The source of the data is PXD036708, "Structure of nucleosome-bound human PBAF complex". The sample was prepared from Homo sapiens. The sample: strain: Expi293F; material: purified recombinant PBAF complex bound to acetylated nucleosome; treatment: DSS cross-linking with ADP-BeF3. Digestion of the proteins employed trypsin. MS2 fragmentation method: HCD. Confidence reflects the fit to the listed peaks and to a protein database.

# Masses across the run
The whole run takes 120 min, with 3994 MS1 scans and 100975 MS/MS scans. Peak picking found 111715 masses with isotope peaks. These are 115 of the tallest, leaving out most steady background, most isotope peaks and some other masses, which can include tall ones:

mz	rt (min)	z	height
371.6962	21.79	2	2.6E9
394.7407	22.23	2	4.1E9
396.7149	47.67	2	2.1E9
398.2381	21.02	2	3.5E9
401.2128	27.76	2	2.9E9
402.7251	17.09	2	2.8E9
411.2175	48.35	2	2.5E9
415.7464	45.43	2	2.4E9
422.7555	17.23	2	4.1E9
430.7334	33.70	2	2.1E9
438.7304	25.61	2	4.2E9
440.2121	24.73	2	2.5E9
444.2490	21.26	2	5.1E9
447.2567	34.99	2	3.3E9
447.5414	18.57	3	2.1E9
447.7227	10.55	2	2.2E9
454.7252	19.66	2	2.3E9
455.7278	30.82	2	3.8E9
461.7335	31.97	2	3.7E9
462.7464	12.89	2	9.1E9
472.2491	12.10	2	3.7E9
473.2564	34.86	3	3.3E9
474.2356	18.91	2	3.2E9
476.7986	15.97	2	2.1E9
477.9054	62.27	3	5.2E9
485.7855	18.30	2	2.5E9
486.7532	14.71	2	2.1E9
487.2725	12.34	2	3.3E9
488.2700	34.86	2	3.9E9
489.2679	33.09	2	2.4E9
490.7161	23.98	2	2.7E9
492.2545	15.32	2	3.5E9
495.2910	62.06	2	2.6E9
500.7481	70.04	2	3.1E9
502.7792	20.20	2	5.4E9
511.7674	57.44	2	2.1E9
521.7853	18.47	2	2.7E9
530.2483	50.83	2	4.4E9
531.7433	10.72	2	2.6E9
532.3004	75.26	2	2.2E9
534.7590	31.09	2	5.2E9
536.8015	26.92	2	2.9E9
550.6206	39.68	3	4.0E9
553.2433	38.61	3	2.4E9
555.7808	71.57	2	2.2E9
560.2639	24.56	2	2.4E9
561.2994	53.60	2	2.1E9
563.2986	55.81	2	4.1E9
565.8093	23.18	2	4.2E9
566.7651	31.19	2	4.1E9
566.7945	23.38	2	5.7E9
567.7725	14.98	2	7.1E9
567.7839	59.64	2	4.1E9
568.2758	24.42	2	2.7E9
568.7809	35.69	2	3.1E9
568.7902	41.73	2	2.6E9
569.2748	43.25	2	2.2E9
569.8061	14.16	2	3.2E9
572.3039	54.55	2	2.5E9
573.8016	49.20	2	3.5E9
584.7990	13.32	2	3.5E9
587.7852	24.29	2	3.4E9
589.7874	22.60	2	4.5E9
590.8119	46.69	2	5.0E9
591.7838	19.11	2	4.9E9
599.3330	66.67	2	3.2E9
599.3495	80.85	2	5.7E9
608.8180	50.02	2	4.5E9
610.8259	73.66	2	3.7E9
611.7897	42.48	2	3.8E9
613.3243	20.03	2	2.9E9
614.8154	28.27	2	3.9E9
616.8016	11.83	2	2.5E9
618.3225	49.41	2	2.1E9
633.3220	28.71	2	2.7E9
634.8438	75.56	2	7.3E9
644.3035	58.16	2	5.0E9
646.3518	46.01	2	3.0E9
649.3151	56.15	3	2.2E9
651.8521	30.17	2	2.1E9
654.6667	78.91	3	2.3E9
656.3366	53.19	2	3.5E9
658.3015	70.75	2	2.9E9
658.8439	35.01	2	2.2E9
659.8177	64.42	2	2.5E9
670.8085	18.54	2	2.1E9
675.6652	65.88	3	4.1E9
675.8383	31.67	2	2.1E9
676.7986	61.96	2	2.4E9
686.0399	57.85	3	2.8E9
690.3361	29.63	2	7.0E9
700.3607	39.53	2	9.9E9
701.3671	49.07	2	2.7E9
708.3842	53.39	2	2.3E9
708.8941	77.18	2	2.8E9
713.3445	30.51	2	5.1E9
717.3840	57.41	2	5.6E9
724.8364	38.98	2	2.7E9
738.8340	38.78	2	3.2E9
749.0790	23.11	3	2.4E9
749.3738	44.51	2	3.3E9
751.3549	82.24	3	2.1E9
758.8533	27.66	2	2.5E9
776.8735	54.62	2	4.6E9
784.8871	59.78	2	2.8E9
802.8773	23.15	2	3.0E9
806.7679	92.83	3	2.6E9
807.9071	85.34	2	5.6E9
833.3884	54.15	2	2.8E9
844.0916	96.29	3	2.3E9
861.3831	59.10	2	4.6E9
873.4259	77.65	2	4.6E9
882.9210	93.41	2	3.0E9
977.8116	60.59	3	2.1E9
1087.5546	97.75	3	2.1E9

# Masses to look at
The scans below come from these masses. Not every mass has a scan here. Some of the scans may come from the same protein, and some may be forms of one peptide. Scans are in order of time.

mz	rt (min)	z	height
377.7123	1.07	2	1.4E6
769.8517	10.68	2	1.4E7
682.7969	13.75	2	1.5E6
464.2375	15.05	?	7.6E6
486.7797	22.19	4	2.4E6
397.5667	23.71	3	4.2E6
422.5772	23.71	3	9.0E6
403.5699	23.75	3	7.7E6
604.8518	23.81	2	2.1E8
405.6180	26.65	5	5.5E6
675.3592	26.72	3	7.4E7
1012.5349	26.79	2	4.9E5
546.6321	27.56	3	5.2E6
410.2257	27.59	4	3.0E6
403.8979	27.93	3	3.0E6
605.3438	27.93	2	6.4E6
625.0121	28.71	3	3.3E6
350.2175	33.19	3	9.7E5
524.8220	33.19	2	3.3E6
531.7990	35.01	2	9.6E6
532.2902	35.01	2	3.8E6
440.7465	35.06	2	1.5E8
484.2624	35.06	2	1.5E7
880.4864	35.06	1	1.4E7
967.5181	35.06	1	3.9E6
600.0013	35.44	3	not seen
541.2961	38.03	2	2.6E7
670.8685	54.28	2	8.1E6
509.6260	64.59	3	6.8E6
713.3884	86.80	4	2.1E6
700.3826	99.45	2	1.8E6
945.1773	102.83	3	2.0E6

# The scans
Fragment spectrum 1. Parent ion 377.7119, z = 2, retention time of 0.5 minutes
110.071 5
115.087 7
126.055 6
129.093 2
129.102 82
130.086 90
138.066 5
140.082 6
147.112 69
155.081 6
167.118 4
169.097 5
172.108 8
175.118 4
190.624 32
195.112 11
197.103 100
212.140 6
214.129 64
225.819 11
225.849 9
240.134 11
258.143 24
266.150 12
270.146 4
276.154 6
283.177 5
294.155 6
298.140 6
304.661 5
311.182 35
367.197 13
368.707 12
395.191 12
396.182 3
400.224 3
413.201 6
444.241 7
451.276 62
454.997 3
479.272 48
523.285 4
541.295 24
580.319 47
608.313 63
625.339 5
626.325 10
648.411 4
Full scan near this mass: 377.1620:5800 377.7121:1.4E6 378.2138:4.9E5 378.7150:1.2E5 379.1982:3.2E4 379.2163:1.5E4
Peak identities:
y1 +K: 147.112
y2 +E: 276.154
y4 +PA: 444.241
y5 +P: 541.295
b2 +GR: 214.129
b3 +P: 311.182
b5 +PA: 479.272
b6 +E: 608.313
b6++: 304.661
y1-H2O: 129.102
y1-NH3: 130.086
y2-H2O: 258.143
y5-H2O: 523.285
b2-NH3: 197.103
b3-NH3: 294.155
a5: 451.276
a6: 580.319
precursor-H2O++: 368.707
internal-PP-CO: 167.118
internal-PA: 169.097
internal-PP: 195.112
internal-PPA: 266.150
internal-PAE: 298.140
internal-PPAE: 395.191
Top candidate: GRPPAEK
Reliability: very likely

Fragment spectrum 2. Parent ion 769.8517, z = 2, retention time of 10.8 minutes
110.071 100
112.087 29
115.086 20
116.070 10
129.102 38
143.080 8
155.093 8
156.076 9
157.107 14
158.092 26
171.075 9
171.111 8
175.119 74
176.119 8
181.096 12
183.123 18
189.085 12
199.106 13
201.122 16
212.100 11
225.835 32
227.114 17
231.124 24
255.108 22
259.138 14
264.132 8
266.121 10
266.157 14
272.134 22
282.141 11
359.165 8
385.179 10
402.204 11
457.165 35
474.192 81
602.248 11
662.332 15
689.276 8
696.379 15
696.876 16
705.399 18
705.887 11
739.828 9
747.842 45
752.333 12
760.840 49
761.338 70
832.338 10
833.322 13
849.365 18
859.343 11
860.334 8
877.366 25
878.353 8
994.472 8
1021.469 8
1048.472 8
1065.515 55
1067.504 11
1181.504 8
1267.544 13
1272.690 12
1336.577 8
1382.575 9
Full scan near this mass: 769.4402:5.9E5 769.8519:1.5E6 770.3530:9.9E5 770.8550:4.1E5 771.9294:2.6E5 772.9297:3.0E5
Peak identities:
y1 +R: 175.119
y10: 994.472
y11 +A: 1065.515
b2 +RD: 272.134
b3 +S: 359.165
b4 +D: 474.192
b6 +AG: 602.248
b7 +S: 689.276
b9 +ST: 877.366
y1-H2O: 157.107
y1-NH3: 158.092
y2-NH3: 259.138
y11-NH3: 1048.472
b2-NH3: 255.108
b4-NH3: 457.165
b9-H2O: 859.343
b9-NH3: 860.334
a9: 849.365
precursor-H2O++: 760.840
precursor-NH3++: 761.338
internal-ST-H2O: 171.075
internal-TP-CO: 171.111
internal-TP-H2O: 181.096
internal-ST: 189.085
internal-TP: 199.106
Imm-R-NH3: 112.087
Top candidate: RDSDAGSSTPTTSTR
Reliability: near certain

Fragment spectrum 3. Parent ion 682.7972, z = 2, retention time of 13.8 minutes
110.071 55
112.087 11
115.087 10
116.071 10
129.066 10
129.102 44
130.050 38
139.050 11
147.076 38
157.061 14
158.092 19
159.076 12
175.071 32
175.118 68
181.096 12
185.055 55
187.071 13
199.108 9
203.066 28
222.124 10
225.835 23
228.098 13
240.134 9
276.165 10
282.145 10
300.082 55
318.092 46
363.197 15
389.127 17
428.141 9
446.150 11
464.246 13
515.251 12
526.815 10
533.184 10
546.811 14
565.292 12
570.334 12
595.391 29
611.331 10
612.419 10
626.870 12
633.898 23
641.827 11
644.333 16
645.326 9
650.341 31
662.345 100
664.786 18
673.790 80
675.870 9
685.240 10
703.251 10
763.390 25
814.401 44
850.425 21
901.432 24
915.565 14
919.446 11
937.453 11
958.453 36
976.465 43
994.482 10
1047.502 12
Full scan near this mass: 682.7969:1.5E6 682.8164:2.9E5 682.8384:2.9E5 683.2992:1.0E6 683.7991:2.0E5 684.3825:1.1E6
Peak identities:
y1 +R: 175.118
y2 +T: 276.165
y3 +S: 363.197
y4 +T: 464.246
y5 +T: 565.292
y6 +P: 662.345
y7 +T: 763.390
y8 +S: 850.425
y9 +S[Dehydrated]: 919.446
y10 +G: 976.465
y11 +A: 1047.502
b2 +DS: 203.066
b3 +D: 318.092
b4 +A: 389.127
b5 +G: 446.150
b8 +S[Dehydrated]ST: 703.251
y1-NH3: 158.092
y6-H2O: 644.333
y9-H2O: 901.432
y10-H2O: 958.453
y11-H2O++: 515.251
b2-H2O: 185.055
b3-H2O: 300.082
b5-H2O: 428.141
b8-H2O: 685.240
a2: 175.071
precursor-H2O++: 673.790
internal-AG: 129.066
internal-S[Dehydrated]S-H2O: 139.050
internal-S[Dehydrated]S: 157.061
internal-DA-CO: 159.076
internal-TP-H2O: 181.096
internal-DA: 187.071
internal-TP: 199.108
Imm-R-NH3: 112.087
Top candidate: DSDAGS[Dehydrated]STPTTSTR
Reliability: very likely
Lower-ranked matches: DSDAGSS[Dehydrated]TPTTSTR - long shot
The peaks do not settle the modification site.

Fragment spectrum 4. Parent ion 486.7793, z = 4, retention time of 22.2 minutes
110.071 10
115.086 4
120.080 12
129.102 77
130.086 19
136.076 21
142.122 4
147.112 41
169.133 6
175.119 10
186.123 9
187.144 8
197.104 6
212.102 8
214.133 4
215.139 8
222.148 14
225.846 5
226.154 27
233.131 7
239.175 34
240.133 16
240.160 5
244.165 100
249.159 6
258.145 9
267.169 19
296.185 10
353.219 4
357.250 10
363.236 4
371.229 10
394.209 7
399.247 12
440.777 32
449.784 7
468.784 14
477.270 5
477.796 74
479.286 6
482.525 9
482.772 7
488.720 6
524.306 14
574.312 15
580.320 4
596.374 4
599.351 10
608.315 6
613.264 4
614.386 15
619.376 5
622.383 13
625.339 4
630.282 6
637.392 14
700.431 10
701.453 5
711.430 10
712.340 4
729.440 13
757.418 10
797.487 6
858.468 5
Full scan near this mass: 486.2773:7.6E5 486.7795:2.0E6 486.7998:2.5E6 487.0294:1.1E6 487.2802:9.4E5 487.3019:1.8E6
Against scan 1, the neutral mass is about 1189.68 Da heavier. Shared peaks include scan 1's b2, b6 and y1.
Peak identities:
y1 +K: 147.112
y6: 700.431
y7 +P: 797.487
y7++: 399.247
b2 +GR: 214.133
b6: 608.315
b11++: 574.312
y1-H2O: 129.102
y1-NH3: 130.086
b2-NH3: 197.104
a6: 580.320
precursor-NH3++++: 482.525
precursor-NH3++++ isotope: 482.772
Top candidate: GRPPAEKLSPNPPNLTKK
Reliability: very likely

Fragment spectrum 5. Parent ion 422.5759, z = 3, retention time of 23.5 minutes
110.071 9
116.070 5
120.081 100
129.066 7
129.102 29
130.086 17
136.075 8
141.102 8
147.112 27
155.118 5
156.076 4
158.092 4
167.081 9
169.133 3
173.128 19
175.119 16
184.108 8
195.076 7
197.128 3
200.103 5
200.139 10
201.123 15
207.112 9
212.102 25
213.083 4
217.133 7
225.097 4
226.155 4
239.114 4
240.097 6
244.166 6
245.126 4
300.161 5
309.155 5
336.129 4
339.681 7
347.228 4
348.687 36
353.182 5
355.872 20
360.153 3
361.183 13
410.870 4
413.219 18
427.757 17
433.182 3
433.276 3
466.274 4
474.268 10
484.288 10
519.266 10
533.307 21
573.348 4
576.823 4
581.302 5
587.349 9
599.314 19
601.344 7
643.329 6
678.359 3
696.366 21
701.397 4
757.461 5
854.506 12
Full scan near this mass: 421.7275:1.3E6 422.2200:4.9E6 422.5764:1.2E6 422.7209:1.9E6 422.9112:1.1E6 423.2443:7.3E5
Peak identities:
y1 +K: 147.112
y3 +TK[Carbamidomethyl]: 433.276
y6 +PNL: 757.461
y7 +P: 854.506
y7++: 427.757
y9++ +PN: 533.307
y9+++: 355.872
y10++ +S: 576.823
b2 +LS: 201.123
y1-H2O: 129.102
y1-NH3: 130.086
a2: 173.128
internal-PNP: 309.155
Top candidate: LSPNPPNLTK[Carbamidomethyl]K
Reliability: likely

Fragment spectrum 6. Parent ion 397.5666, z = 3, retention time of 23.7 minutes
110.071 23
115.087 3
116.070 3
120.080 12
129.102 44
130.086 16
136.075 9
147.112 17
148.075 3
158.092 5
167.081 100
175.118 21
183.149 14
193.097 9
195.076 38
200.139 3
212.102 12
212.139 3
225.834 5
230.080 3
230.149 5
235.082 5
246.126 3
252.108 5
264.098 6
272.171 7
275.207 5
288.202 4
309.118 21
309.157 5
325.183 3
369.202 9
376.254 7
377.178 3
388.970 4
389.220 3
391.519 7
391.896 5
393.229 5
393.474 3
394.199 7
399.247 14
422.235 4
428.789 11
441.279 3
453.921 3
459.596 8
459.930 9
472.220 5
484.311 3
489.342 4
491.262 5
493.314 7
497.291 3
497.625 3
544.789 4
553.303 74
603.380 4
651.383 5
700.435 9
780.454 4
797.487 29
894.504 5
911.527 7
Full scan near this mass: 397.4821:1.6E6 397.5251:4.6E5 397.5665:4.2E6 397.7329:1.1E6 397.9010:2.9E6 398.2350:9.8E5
Relative to scan 4, the neutral mass is about 753.41 Da lighter. Recurring here: scan 4's y1, y6, y7 and y7++.
Peak identities:
y1 +K: 147.112
y2 +K: 275.207
y3 +T: 376.254
y4 +L: 489.342
y5 +N: 603.380
y6 +P: 700.435
y7 +P: 797.487
y7++: 399.247
y8 +N: 911.527
b5: 491.262
y1-H2O: 129.102
y1-NH3: 130.086
y7-NH3: 780.454
y8-NH3: 894.504
b4-NH3: 377.178
Top candidate: LS[Dehydrated]PNPPNLTKK
Reliability: very likely

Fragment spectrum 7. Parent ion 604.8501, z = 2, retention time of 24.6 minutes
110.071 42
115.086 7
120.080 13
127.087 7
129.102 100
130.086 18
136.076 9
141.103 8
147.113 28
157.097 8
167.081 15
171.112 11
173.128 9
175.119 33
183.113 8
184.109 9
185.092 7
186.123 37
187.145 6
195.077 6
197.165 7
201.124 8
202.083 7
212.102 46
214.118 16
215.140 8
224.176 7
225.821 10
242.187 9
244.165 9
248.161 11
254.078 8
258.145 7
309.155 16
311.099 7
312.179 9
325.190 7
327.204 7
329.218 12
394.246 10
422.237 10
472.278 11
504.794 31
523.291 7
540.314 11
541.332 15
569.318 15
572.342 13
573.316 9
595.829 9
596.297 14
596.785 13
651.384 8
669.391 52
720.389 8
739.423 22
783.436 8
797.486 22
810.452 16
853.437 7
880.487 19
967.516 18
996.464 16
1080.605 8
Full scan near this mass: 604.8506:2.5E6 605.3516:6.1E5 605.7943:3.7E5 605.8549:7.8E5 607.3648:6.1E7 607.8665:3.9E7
Peak identities:
y1 +K: 147.113
y2 +T: 248.161
y5 +PNL: 572.342
y6 +P: 669.391
y7 +N: 783.436
y8 +P: 880.487
y9 +S: 967.516
y10 +L: 1080.605
b2 +KL: 242.187
b3 +S: 329.218
b5 +PN: 540.314
y1-H2O: 129.102
y1-NH3: 130.086
y6-H2O: 651.384
b2-H2O: 224.176
b5-NH3: 523.291
internal-PNP: 309.155
internal-PPNL: 422.237
Top candidate: KLSPNPPNLTK
Reliability: near certain

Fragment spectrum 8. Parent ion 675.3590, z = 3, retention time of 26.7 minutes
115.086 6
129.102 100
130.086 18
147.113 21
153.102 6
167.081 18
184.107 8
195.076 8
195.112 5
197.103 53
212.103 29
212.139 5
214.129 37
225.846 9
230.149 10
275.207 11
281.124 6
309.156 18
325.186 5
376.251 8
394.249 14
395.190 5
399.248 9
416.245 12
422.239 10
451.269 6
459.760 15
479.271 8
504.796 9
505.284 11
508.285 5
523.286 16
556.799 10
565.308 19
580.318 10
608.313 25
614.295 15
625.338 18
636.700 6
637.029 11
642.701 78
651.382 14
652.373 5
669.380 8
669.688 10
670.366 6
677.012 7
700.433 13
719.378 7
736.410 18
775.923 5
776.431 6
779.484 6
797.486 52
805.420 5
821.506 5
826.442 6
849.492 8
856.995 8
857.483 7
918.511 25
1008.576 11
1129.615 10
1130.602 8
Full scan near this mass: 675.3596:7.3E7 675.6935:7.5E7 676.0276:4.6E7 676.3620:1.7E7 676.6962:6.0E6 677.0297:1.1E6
Compared with scan 4, this peptide measures about 79.97 Da heavier. Recurring here: scan 4's b2, b6, y1, y6, y7 and y7++. Shifted by that mass, divided by the ion's charge: that scan's b11++ to 614.295.
Peak identities:
y1 +K: 147.113
y2 +K: 275.207
y3 +T: 376.251
y6 +PNL: 700.433
y7 +P: 797.486
y7++: 399.248
y9 +PN: 1008.576
y9++: 504.796
b2 +GR: 214.129
b5 +PPA: 479.271
b6 +E: 608.313
b7 +K: 736.410
b8 +L: 849.492
b11++ +S[Phospho]PN: 614.295
y1-H2O: 129.102
y1-NH3: 130.086
b2-NH3: 197.103
b7-NH3: 719.378
b8-H2O++: 416.245
b9-H3PO4: 918.511
b9-H3PO4++: 459.760
b10-H3PO4++: 508.285
b11-H3PO4: 1129.615
b11-H3PO4++: 565.308
b15-H3PO4++: 775.923
b16-H3PO4++: 826.442
a6: 580.318
precursor-H3PO4+++: 642.701
precursor-NH3+++: 669.688
internal-PN-CO: 184.107
internal-PP: 195.112
internal-PN: 212.103
internal-TK-H2O: 212.139
internal-TK: 230.149
internal-PNP: 309.156
internal-PNL: 325.186
internal-PPAE: 395.190
internal-PPNL: 422.239
internal-PPAEK: 523.286
internal-PPNLTK: 651.382
b15-H3PO4++ isotope: 776.431
Top candidate: GRPPAEKLS[Phospho]PNPPNLTKK
Reliability: near certain

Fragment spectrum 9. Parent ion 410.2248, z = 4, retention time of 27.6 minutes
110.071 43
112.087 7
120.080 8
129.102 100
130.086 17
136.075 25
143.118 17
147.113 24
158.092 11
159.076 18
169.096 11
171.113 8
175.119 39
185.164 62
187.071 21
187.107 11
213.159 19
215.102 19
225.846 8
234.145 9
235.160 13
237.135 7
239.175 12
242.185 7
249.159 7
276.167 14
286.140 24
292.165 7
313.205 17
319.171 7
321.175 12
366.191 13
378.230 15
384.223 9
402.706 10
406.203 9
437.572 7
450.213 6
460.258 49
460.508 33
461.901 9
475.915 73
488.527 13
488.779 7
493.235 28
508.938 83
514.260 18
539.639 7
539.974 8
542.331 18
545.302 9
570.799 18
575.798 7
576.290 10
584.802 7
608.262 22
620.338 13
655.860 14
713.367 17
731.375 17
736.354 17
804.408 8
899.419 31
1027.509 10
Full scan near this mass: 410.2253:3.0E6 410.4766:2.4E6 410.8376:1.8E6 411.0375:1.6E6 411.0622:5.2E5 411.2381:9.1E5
Peak identities:
y1 +R: 175.119
y3 +SG: 319.171
y4 +S: 406.203
y5 +S: 493.235
y6 +D: 608.262
y7 +K: 736.354
y8 +Y: 899.419
y8++: 450.213
y9 +K: 1027.509
y9++: 514.260
y10++ +I: 570.799
y11++ +V: 620.338
y12++ +A: 655.860
y12+++: 437.572
y13++ +D: 713.367
y13+++: 475.915
y14+++ +V: 508.938
b2 +IV: 213.159
y1-NH3: 158.092
a2: 185.164
internal-AV-CO: 143.118
internal-DA-CO: 159.076
internal-AV: 171.113
internal-DA: 187.071
internal-VD-CO: 187.107
internal-VD: 215.102
internal-IK: 242.185
internal-VDA: 286.140
internal-KY: 292.165
Imm-R-NH3: 112.087
Imm-Y: 136.075
Top candidate: IVDAVIKYKDSSSGR
Reliability: near certain

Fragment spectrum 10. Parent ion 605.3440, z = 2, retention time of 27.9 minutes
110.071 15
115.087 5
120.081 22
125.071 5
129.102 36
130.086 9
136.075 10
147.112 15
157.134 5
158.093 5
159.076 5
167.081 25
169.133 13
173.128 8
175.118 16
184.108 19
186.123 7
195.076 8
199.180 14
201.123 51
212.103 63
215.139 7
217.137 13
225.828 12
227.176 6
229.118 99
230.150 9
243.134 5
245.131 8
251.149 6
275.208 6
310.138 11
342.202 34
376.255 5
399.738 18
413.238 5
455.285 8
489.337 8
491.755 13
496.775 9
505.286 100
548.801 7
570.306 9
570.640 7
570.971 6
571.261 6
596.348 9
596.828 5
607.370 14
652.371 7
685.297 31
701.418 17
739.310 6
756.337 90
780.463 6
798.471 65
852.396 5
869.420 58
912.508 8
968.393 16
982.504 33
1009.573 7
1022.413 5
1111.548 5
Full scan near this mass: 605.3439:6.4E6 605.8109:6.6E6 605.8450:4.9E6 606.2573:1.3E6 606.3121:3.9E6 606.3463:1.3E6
Compared with scan 6, this peptide measures about 19.00 Da heavier. Recurring here: that scan's y1, y2, y3 and y4.
Peak identities:
y1 +K: 147.112
y2 +K: 275.208
y3 +T: 376.255
y4 +L: 489.337
y6 +PN[Deamidated]: 701.418
y7 +P: 798.471
y7++: 399.738
y8 +N: 912.508
y9 +P: 1009.573
y9++: 505.286
y10++ +S: 548.801
b2 +LS: 201.123
y1-H2O: 129.102
y1-NH3: 130.086
y7-H2O: 780.463
y9-NH3++: 496.775
a2: 173.128
precursor-NH3++: 596.828
internal-PPN[Deamidated]: 310.138
Top candidate: LSPNPPN[Deamidated]LTKK
Reliability: very likely

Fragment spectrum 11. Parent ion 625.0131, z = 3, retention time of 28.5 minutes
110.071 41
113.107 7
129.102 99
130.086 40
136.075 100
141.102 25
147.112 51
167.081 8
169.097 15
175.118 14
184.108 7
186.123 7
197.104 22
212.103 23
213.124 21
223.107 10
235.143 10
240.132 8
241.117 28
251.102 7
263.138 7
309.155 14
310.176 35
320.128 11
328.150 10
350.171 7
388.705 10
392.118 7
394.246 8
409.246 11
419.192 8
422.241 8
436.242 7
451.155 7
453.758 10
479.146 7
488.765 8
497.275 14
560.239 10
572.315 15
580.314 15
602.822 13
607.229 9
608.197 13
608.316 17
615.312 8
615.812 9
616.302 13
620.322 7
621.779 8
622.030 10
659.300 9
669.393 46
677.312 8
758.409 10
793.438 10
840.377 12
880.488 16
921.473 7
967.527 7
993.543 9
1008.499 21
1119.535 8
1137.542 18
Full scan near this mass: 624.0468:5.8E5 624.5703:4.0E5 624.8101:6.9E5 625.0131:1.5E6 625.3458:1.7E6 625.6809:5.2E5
Peak identities:
y1 +K: 147.112
y6: 669.393
y8 +PN: 880.488
y9 +S: 967.527
b6: 608.316
b7 +K[Carbamidomethyl]: 793.438
b8++ +L: 453.758
b9 +S: 993.543
b9++: 497.275
b11++ +PN: 602.822
y1-H2O: 129.102
y1-NH3: 130.086
b2-NH3: 197.104
b7-NH3++: 388.705
b9-NH3++: 488.765
internal-PNP: 309.155
internal-PPNL: 422.241
Top candidate: GRPPAEK[Carbamidomethyl]LSPNPPNLTK
Reliability: toss-up

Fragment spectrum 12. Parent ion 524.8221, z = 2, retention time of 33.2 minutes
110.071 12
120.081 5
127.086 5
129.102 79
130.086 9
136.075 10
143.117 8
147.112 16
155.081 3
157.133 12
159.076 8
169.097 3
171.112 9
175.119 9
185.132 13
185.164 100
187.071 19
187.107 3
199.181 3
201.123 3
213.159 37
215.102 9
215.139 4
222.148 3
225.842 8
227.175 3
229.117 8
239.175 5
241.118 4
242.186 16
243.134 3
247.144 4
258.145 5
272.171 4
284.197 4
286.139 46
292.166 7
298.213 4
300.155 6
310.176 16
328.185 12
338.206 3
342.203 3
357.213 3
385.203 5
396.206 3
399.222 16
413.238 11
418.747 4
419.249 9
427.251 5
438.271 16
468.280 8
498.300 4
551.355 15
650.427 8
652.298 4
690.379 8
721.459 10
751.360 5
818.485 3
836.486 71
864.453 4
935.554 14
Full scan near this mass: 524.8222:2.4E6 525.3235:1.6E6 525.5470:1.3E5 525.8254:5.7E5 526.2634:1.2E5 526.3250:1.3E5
Compared with scan 9, this peptide measures about 589.24 Da lighter. Recurring here: scan 9's b2. Moved by the same mass, divided by the ion's charge: scan 9's y7 to 147.112 (y1 here), y8 to 310.176 (y2 here), y9 to 438.271 (y3 here), y13++ to 418.747 (y7++ here).
Peak identities:
y1 +K: 147.112
y2 +Y: 310.176
y3 +K: 438.271
y4 +I: 551.355
y5 +V: 650.427
y6 +A: 721.459
y7 +D: 836.486
y7++: 418.747
y8 +V: 935.554
y8++: 468.280
b2 +IV: 213.159
b3 +D: 328.185
b4 +A: 399.222
y1-H2O: 129.102
y1-NH3: 130.086
y2-H2O: 292.166
a2: 185.164
internal-AV-CO: 143.117
internal-DA-CO: 159.076
internal-AV: 171.112
internal-DA: 187.071
internal-VD-CO: 187.107
internal-VD: 215.102
internal-IK: 242.186
internal-AVI: 284.197
internal-VDA: 286.139
Imm-Y: 136.075
Top candidate: IVDAVIKYK
Reliability: near certain

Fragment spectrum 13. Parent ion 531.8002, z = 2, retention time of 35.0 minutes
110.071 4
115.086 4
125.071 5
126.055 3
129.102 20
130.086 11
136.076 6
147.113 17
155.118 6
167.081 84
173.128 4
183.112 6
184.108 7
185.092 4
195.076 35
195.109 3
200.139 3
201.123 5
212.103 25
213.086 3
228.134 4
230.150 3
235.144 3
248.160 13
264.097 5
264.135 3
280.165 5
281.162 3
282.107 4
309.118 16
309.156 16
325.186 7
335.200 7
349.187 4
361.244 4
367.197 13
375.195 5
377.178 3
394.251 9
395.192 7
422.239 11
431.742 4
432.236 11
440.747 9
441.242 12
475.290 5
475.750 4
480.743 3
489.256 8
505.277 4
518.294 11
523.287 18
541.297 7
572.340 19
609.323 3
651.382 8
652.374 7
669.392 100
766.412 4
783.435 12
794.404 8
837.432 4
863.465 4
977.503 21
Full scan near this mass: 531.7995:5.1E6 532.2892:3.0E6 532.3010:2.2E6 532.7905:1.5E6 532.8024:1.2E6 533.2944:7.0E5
Relative to scan 6, this peptide measures about 128.09 Da lighter. Shared peaks include scan 6's y1. Moved by the same mass: that scan's y3 to 248.160 (y2 here), y4 to 361.244 (y3 here), y5 to 475.290 (y4 here), y6 to 572.340 (y5 here), y7 to 669.392 (y6 here).
Peak identities:
y1 +K: 147.113
y2 +T: 248.160
y3 +L: 361.244
y4 +N: 475.290
y5 +P: 572.340
y6 +P: 669.392
y6++: 335.200
y7 +N: 783.435
y8++ +P: 440.747
b2 +LS[Dehydrated]: 183.112
b3 +P: 280.165
y1-H2O: 129.102
y1-NH3: 130.086
y2-H2O: 230.150
y6-H2O: 651.382
y7-NH3: 766.412
y8-NH3: 863.465
y8-H2O++: 431.742
y8-NH3++: 432.236
b4-NH3: 377.178
a2: 155.118
precursor-NH3++: 523.287
internal-S[Dehydrated]P: 167.081
internal-PN-CO: 184.108
internal-NL-CO: 200.139
internal-PN: 212.103
internal-NL: 228.134
internal-PNP: 309.156
internal-PNL: 325.186
internal-PPNL: 422.239
Top candidate: LS[Dehydrated]PNPPNLTK
Reliability: very likely

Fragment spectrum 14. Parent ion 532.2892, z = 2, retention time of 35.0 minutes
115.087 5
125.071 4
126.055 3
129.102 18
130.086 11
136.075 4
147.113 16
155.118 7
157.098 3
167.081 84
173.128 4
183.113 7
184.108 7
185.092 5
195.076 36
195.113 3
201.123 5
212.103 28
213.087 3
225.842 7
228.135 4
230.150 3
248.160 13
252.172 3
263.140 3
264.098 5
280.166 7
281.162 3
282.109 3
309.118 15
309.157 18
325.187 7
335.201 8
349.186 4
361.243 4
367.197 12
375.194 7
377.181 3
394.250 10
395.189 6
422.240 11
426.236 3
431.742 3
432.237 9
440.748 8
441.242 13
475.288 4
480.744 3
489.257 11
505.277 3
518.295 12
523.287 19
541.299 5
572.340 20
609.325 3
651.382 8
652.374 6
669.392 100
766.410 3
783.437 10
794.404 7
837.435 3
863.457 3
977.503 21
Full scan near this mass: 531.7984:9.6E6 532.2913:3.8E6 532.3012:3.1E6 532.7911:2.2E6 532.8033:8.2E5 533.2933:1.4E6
Relative to scan 13, the neutral mass is about 0.98 Da heavier. The peaks in common include scan 13's y1, y2, y3, y4, y5, y6 and y6++.
Peak identities:
y1 +K: 147.113
y2 +T: 248.160
y3 +L: 361.243
y4 +N: 475.288
y5 +P: 572.340
y6 +P: 669.392
y6++: 335.201
y7 +N[Ammonia-loss]: 766.410
y8 +P: 863.457
y8++: 432.237
b2 +LS: 201.123
b4 +PN[Ammonia-loss]: 395.189
y1-H2O: 129.102
y1-NH3: 130.086
y2-H2O: 230.150
y6-H2O: 651.382
y6-NH3: 652.374
y7-NH3++: 375.194
b2-H2O: 183.113
b3-H2O: 280.166
b4-H2O: 377.181
a2: 173.128
a4: 367.197
precursor-H2O++: 523.287
internal-SPN[Ammonia-loss]-H2O: 264.098
internal-SPN[Ammonia-loss]: 282.109
internal-PPN: 309.157
internal-PNL: 325.187
internal-PPNL: 422.240
internal-PNLT: 426.236
Top candidate: LSPN[Ammonia-loss]PPNLTK
Reliability: toss-up

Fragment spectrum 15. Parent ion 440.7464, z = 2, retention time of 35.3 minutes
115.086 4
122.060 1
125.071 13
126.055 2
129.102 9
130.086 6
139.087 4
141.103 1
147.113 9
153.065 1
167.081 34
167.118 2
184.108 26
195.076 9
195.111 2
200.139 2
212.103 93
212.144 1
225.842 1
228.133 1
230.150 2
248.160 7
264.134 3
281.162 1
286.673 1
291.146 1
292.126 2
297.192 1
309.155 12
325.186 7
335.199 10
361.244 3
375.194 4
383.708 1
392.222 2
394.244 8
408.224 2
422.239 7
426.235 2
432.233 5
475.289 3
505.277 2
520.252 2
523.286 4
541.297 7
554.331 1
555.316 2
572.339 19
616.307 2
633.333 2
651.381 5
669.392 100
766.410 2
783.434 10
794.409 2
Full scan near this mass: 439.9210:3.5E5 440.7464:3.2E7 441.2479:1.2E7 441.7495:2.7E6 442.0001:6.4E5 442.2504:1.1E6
Compared with scan 7, the neutral mass is about 328.21 Da lighter. Shared peaks include scan 7's y1, y2, y5, y6 and y7. Shifted by that mass: scan 7's b5 to 212.103 (b2 here).
Peak identities:
y1 +K: 147.113
y2 +T: 248.160
y3 +L: 361.244
y4 +N: 475.289
y5 +P: 572.339
y5++: 286.673
y6 +P: 669.392
y6++: 335.199
y7 +N: 783.434
y7++: 392.222
b2 +PN: 212.103
b3 +P: 309.155
b5 +PN: 520.252
b6 +L: 633.333
y1-H2O: 129.102
y1-NH3: 130.086
y2-H2O: 230.150
y5-H2O: 554.331
y5-NH3: 555.316
y6-H2O: 651.381
y7-NH3: 766.410
y7-NH3++: 383.708
b2-NH3: 195.076
b3-H2O: 291.146
b3-NH3: 292.126
b6-NH3: 616.307
a2: 184.108
a3: 281.162
precursor-NH3++: 432.233
internal-PP-CO: 167.118
internal-PP: 195.111
internal-NL-CO: 200.139
internal-NL: 228.133
internal-PNL: 325.186
internal-PPNL: 422.239
internal-PNLT: 426.235
internal-PPNLT: 523.286
Top candidate: PNPPNLTK
Reliability: near certain

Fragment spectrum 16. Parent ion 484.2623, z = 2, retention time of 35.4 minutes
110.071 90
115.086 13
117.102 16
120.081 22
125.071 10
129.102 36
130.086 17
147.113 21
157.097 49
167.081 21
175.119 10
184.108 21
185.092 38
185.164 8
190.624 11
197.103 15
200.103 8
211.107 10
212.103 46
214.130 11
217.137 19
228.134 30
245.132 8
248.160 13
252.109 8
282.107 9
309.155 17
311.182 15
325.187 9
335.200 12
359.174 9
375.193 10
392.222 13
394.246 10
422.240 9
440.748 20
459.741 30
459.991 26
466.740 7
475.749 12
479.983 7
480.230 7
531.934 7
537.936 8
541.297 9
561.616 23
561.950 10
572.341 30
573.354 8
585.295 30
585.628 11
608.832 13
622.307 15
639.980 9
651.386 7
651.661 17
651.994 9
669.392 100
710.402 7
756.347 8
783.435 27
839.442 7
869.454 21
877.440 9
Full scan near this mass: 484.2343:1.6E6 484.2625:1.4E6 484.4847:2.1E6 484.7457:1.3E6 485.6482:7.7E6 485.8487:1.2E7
Compared with scan 15, this peptide measures about 87.03 Da heavier. The two peak together, so the shorter may have broken off the longer in the ion source. Shared peaks include that scan's y1, y2, y5, y6, y6++, y7 and y7++.
Peak identities:
y1 +K: 147.113
y2 +T: 248.160
y5 +PNL: 572.341
y6 +P: 669.392
y6++: 335.200
y7 +N: 783.435
y7++: 392.222
y8++ +P: 440.748
b2 +SP: 185.092
y1-H2O: 129.102
y1-NH3: 130.086
y6-H2O: 651.386
b2-H2O: 167.081
b3-NH3: 282.107
a2: 157.097
precursor-NH3++: 475.749
internal-PNP: 309.155
internal-PNL: 325.187
internal-PPNL: 422.240
Top candidate: SPNPPNLTK
Reliability: near certain

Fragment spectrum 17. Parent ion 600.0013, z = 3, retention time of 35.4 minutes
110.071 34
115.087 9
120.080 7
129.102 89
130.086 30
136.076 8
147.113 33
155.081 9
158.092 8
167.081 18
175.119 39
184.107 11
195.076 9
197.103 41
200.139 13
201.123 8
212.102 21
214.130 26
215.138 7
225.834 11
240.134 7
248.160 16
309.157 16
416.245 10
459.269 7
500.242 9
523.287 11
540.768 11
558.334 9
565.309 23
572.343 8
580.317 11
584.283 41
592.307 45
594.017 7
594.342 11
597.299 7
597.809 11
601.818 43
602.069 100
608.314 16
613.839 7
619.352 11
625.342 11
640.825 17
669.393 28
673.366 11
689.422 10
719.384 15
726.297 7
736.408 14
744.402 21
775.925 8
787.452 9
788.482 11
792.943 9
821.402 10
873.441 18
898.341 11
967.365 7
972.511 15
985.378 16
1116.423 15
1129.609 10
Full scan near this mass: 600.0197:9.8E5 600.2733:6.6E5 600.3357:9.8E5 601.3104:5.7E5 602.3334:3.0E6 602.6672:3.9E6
Compared with scan 13, this peptide measures about 735.40 Da heavier. The peaks in common include that scan's y1, y2, y5 and y6.
Peak identities:
y1 +K: 147.113
y2 +T: 248.160
y5 +PNL: 572.343
y6 +P: 669.393
y15++: 792.943
b2 +GR: 214.130
b6: 608.314
b7 +K: 736.408
b11: 1129.609
b11++: 565.309
b12++ +P: 613.839
b14++ +PN: 719.384
b15++ +L: 775.925
y1-H2O: 129.102
y1-NH3: 130.086
y10-NH3++: 523.287
b2-NH3: 197.103
b8-H2O++: 416.245
a6: 580.317
internal-PNP: 309.157
Top candidate: GRPPAEKLS[Dehydrated]PNPPNLTK
Reliability: likely

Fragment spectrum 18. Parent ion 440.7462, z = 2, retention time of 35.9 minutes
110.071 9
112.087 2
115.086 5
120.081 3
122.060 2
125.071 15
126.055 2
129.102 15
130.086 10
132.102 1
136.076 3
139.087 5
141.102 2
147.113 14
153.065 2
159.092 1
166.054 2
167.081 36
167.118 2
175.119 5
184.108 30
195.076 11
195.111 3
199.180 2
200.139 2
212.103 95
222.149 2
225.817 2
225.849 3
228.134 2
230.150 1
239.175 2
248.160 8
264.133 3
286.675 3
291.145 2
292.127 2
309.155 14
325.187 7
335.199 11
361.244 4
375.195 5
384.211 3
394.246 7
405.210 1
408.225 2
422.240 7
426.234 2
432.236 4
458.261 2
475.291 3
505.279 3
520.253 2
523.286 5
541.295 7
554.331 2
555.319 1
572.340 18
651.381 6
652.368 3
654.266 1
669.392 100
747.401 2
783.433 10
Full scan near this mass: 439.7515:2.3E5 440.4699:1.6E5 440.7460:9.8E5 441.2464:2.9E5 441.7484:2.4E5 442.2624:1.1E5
Same precursor as scan 15. The peaks in common include that scan's y2, y3, y4, y5, y5++, y6, y6++ and y7.
Peak identities:
y1 +K: 147.113
y2 +T: 248.160
y3 +L: 361.244
y4 +N: 475.291
y5 +P: 572.340
y5++: 286.675
y6 +P: 669.392
y6++: 335.199
y7 +N: 783.433
b2 +PN: 212.103
b3 +P: 309.155
b5 +PN: 520.253
y1-H2O: 129.102
y1-NH3: 130.086
y2-H2O: 230.150
y4-NH3: 458.261
y5-H2O: 554.331
y5-NH3: 555.319
y6-H2O: 651.381
y6-NH3: 652.368
b2-NH3: 195.076
b3-H2O: 291.145
b3-NH3: 292.127
a2: 184.108
precursor-NH3++: 432.236
internal-PP-CO: 167.118
internal-PP: 195.111
internal-NL-CO: 200.139
internal-NL: 228.134
internal-PNL: 325.187
internal-PPNL: 422.240
internal-PNLT: 426.234
internal-PPNLT: 523.286
Top candidate: PNPPNLTK
Reliability: near certain

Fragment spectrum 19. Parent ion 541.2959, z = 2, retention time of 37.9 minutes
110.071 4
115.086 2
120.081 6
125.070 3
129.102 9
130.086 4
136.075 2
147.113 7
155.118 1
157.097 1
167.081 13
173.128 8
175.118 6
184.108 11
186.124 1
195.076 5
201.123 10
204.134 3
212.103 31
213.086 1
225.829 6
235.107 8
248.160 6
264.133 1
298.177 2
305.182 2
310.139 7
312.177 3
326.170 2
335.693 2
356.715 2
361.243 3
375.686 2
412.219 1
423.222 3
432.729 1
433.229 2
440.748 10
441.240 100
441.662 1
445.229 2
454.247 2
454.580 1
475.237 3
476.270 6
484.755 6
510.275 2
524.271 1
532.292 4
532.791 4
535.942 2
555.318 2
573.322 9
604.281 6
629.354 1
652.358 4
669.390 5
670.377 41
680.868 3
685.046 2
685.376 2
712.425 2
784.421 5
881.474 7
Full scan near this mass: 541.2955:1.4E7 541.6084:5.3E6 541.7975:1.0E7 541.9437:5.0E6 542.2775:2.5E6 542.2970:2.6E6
Compared with scan 10, this peptide measures about 128.10 Da lighter. Shared peaks include scan 10's b2 and y1. Moved by the same mass, divided by the ion's charge: scan 10's y3 to 248.160 (y2 here), y4 to 361.243 (y3 here), y6 to 573.322 (y5 here), y7 to 670.377 (y6 here), y7++ to 335.693 (y6++ here).
Peak identities:
y1 +K: 147.113
y2 +T: 248.160
y3 +L: 361.243
y4 +N[Deamidated]: 476.270
y5 +P: 573.322
y6 +P: 670.377
y6++: 335.693
y7 +N: 784.421
y8 +P: 881.474
y8++: 441.240
y9++ +S: 484.755
b2 +LS: 201.123
b3 +P: 298.177
b4 +N: 412.219
y1-H2O: 129.102
y1-NH3: 130.086
y5-H2O: 555.318
y6-H2O: 652.358
y8-NH3++: 432.729
a2: 173.128
precursor-H2O++: 532.292
precursor-NH3++: 532.791
internal-PN-CO: 184.108
internal-PN: 212.103
internal-PN[Deamidated]: 213.086
internal-PPN[Deamidated]: 310.139
internal-PN[Deamidated]L: 326.170
internal-PPN[Deamidated]L: 423.222
internal-PPN[Deamidated]LT: 524.271
Top candidate: LSPNPPN[Deamidated]LTK
Reliability: near certain

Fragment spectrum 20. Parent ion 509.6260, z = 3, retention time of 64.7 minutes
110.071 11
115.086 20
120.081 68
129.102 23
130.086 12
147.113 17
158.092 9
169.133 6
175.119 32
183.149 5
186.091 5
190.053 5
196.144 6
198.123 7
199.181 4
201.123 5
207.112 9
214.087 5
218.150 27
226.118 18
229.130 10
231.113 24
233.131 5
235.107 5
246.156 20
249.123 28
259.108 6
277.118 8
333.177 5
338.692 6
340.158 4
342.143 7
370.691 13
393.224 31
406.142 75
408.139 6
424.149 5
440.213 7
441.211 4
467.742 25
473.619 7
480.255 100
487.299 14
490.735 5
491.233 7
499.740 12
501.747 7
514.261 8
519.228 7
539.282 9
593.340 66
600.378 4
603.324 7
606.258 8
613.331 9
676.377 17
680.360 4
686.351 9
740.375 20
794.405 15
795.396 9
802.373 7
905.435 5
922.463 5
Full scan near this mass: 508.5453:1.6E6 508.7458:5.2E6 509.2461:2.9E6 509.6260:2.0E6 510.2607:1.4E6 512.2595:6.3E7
Peak identities:
y1 +K: 147.113
y4 +PSR: 487.299
y5 +L: 600.378
b4: 440.213
b5 +V: 539.282
b6 +F: 686.351
y1-H2O: 129.102
y1-NH3: 130.086
Imm-F: 120.081
Top candidate: QLS[Dehydrated]EVFIQLPSRK
Reliability: long shot
Lower-ranked matches: QLSE[Dehydrated]VFIQLPSRK - long shot
The peaks do not settle the modification site.

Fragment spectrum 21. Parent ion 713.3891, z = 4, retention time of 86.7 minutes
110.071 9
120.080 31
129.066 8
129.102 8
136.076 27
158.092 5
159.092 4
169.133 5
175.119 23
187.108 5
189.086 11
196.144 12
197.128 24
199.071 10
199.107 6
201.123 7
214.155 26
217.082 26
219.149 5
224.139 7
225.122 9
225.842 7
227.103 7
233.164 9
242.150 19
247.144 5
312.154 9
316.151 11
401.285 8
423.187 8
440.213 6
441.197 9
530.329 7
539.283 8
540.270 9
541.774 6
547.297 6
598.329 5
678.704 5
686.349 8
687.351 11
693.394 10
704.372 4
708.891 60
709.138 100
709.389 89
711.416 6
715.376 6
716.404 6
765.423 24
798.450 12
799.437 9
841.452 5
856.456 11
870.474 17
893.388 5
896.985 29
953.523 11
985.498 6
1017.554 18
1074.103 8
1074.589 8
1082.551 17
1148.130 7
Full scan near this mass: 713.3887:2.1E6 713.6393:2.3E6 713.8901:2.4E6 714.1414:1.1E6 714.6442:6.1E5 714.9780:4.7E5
Peak identities:
y1 +R: 175.119
y3 +LI: 401.285
y4 +E: 530.329
y5 +Y: 693.394
y6 +Y: 856.456
y7 +E: 985.498
y8 +P: 1082.551
y8++: 541.774
y9++ +L: 598.329
y14++: 896.985
y15++ +L: 953.523
y16++ +Q: 1017.554
y16+++: 678.704
y17++ +I: 1074.103
y17+++: 716.404
y18+++ +F: 765.423
y19+++ +V: 798.450
y20+++ +E: 841.452
y21+++ +S: 870.474
b2 +QL: 242.150
y1-NH3: 158.092
b2-H2O: 224.139
b2-NH3: 225.122
b3-NH3: 312.154
b4-H2O: 440.213
b4-NH3: 441.197
b5-H2O: 539.283
b5-NH3: 540.270
b6-H2O: 686.349
b7-H2O: 799.437
a2: 214.155
precursor-H2O++++: 708.891
precursor-NH3++++: 709.138
internal-SE-CO: 189.086
internal-SE-H2O: 199.071
internal-PE-CO: 199.107
internal-LS: 201.123
internal-SE: 217.082
internal-VF-CO: 219.149
internal-PE: 227.103
internal-VF: 247.144
internal-SEV: 316.151
internal-PSRKEL: 711.416
Imm-F: 120.080
Imm-Y: 136.076
precursor-NH3++++ isotope: 709.389
Top candidate: QLSEVFIQLPSRKELPEYYELIR
Reliability: near certain

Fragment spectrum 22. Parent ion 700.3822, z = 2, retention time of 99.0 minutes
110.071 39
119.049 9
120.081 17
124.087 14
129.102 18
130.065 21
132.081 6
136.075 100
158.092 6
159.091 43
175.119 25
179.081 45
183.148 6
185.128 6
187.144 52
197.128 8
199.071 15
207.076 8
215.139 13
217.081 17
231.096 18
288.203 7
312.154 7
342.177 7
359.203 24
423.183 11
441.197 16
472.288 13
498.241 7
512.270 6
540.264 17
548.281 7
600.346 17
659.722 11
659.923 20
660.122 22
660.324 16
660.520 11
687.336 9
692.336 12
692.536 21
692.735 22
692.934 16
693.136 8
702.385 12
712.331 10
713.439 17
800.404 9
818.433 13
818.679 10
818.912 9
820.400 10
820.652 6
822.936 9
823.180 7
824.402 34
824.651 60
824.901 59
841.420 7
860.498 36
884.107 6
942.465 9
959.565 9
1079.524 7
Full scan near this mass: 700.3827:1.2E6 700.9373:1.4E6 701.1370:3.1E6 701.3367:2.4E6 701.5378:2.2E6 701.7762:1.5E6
Peak identities:
y1 +R: 175.119
y3 +PS: 359.203
y4 +L: 472.288
y5 +Q: 600.346
y7 +FI: 860.498
y8 +V: 959.565
b3 +[Gln->pyro-Glu]-QLS: 312.154
b4 +E: 441.197
b5 +V: 540.264
b6 +F: 687.336
y1-NH3: 158.092
y3-NH3: 342.177
b4-H2O: 423.183
a2: 197.128
a5: 512.270
Imm-F: 120.081
Top candidate: [Gln->pyro-Glu]-QLSEVFIQLPSR
Reliability: near certain

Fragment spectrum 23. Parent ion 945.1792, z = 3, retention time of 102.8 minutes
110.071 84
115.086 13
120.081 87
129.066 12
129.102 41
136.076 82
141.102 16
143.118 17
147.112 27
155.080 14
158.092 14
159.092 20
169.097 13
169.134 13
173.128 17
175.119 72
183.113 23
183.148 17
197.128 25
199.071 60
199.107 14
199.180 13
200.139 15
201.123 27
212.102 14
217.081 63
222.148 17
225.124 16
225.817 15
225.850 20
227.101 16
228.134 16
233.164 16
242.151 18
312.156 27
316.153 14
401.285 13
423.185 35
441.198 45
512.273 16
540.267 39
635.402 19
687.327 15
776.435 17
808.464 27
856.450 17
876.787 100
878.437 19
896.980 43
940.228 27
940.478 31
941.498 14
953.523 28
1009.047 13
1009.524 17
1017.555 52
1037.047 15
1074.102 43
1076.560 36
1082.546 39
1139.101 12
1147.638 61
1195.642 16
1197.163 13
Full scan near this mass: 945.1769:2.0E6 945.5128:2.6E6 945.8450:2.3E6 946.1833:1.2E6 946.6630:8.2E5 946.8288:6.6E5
Compared with scan 21, the neutral mass is about 17.01 Da lighter. Shared peaks include that scan's y1, y3, y6, y8, y14++, y15++, y16++ and y17++.
Peak identities:
y1 +R: 175.119
y3 +LI: 401.285
y6 +YYE: 856.450
y8 +PE: 1082.546
y9 +L: 1195.642
y14++: 896.980
y15++ +L: 953.523
y16++ +Q: 1017.555
y17++ +I: 1074.102
y18++ +F: 1147.638
y19++ +V: 1197.163
b2 +[Gln->pyro-Glu]-QL: 225.124
b3 +S: 312.156
b4 +E: 441.198
b5 +V: 540.267
b6 +F: 687.327
y1-NH3: 158.092
y16-NH3++: 1009.047
y18-NH3++: 1139.101
b4-H2O: 423.185
a2: 197.128
a5: 512.273
internal-LS-CO: 173.128
internal-LS-H2O: 183.113
internal-SE-H2O: 199.071
internal-PE-CO: 199.107
internal-LS: 201.123
internal-SE: 217.081
internal-PE: 227.101
internal-IQ: 242.151
internal-SEV: 316.153
Imm-F: 120.081
Imm-Y: 136.076
Top candidate: [Gln->pyro-Glu]-QLSEVFIQLPSRKELPEYYELIR
Reliability: very likely

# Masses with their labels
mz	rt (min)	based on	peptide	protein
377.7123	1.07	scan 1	GRPPAEK	SMARCA4 (or a close relative)
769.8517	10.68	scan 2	RDSDAGSSTPTTSTR	SMARCA4
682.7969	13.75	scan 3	DSDAGS[Dehydrated]STPTTSTR (site uncertain)	SMARCA4
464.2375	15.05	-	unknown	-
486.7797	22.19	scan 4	GRPPAEKLSPNPPNLTKK	SMARCA4
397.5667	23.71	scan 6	LS[Dehydrated]PNPPNLTKK	SMARCA4
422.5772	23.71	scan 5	LSPNPPNLTK[Carbamidomethyl]K (uncertain)	SMARCA4, if the peptide is right
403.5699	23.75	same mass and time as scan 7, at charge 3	KLSPNPPNLTK	SMARCA4
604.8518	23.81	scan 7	KLSPNPPNLTK	SMARCA4
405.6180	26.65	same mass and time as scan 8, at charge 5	GRPPAEKLS[Phospho]PNPPNLTKK	SMARCA4
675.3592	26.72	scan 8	GRPPAEKLS[Phospho]PNPPNLTKK	SMARCA4
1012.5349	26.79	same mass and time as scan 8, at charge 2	GRPPAEKLS[Phospho]PNPPNLTKK	SMARCA4
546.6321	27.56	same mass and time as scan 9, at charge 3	IVDAVIKYKDSSSGR	SMARCA4
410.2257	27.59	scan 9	IVDAVIKYKDSSSGR	SMARCA4
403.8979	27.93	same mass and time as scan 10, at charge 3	LSPNPPN[Deamidated]LTKK	SMARCA4
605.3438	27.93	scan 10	LSPNPPN[Deamidated]LTKK	SMARCA4
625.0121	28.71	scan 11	GRPPAEK[Carbamidomethyl]LSPNPPNLTK (only a guess)	SMARCA4, if the peptide is right
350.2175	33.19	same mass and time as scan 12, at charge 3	IVDAVIKYK	SMARCA4
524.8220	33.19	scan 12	IVDAVIKYK	SMARCA4
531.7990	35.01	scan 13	LS[Dehydrated]PNPPNLTK	SMARCA4
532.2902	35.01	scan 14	LSPN[Ammonia-loss]PPNLTK (uncertain)	SMARCA4, if the peptide is right
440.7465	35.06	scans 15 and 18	PNPPNLTK	SMARCA4
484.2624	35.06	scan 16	SPNPPNLTK	SMARCA4
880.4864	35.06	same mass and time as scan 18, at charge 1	PNPPNLTK	SMARCA4
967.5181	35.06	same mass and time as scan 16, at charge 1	SPNPPNLTK	SMARCA4
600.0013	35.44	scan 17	GRPPAEKLS[Dehydrated]PNPPNLTK (uncertain)	SMARCA4, if the peptide is right
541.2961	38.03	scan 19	LSPNPPN[Deamidated]LTK	SMARCA4
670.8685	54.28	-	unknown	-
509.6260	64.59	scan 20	QLS[Dehydrated]EVFIQLPSRK (only a guess)	SMARCA4 (or a close relative), if the peptide is right
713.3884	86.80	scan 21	QLSEVFIQLPSRKELPEYYELIR	SMARCA4 (or a close relative)
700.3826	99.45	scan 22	[Gln->pyro-Glu]-QLSEVFIQLPSR	SMARCA4 (or a close relative)
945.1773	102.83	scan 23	[Gln->pyro-Glu]-QLSEVFIQLPSRKELPEYYELIR	SMARCA4 (or a close relative)

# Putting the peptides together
- Scans 1, 2, 3, 4, 6, 7, 8, 9, 10, 12, 13, 15, 16, 18, 19, 21, 22 and 23: 13 peptides of SWI/SNF-related matrix-associated actin-dependent regulator of chromatin subfamily A member 4 (SMARCA4, P51532). These scans cover residues 1415-1429, 1444-1461 and 1465-1502 of its 1647 residues. 3 of the peptides could also come from a close relative. Scans 5, 11, 14, 17 and 20 may belong here too.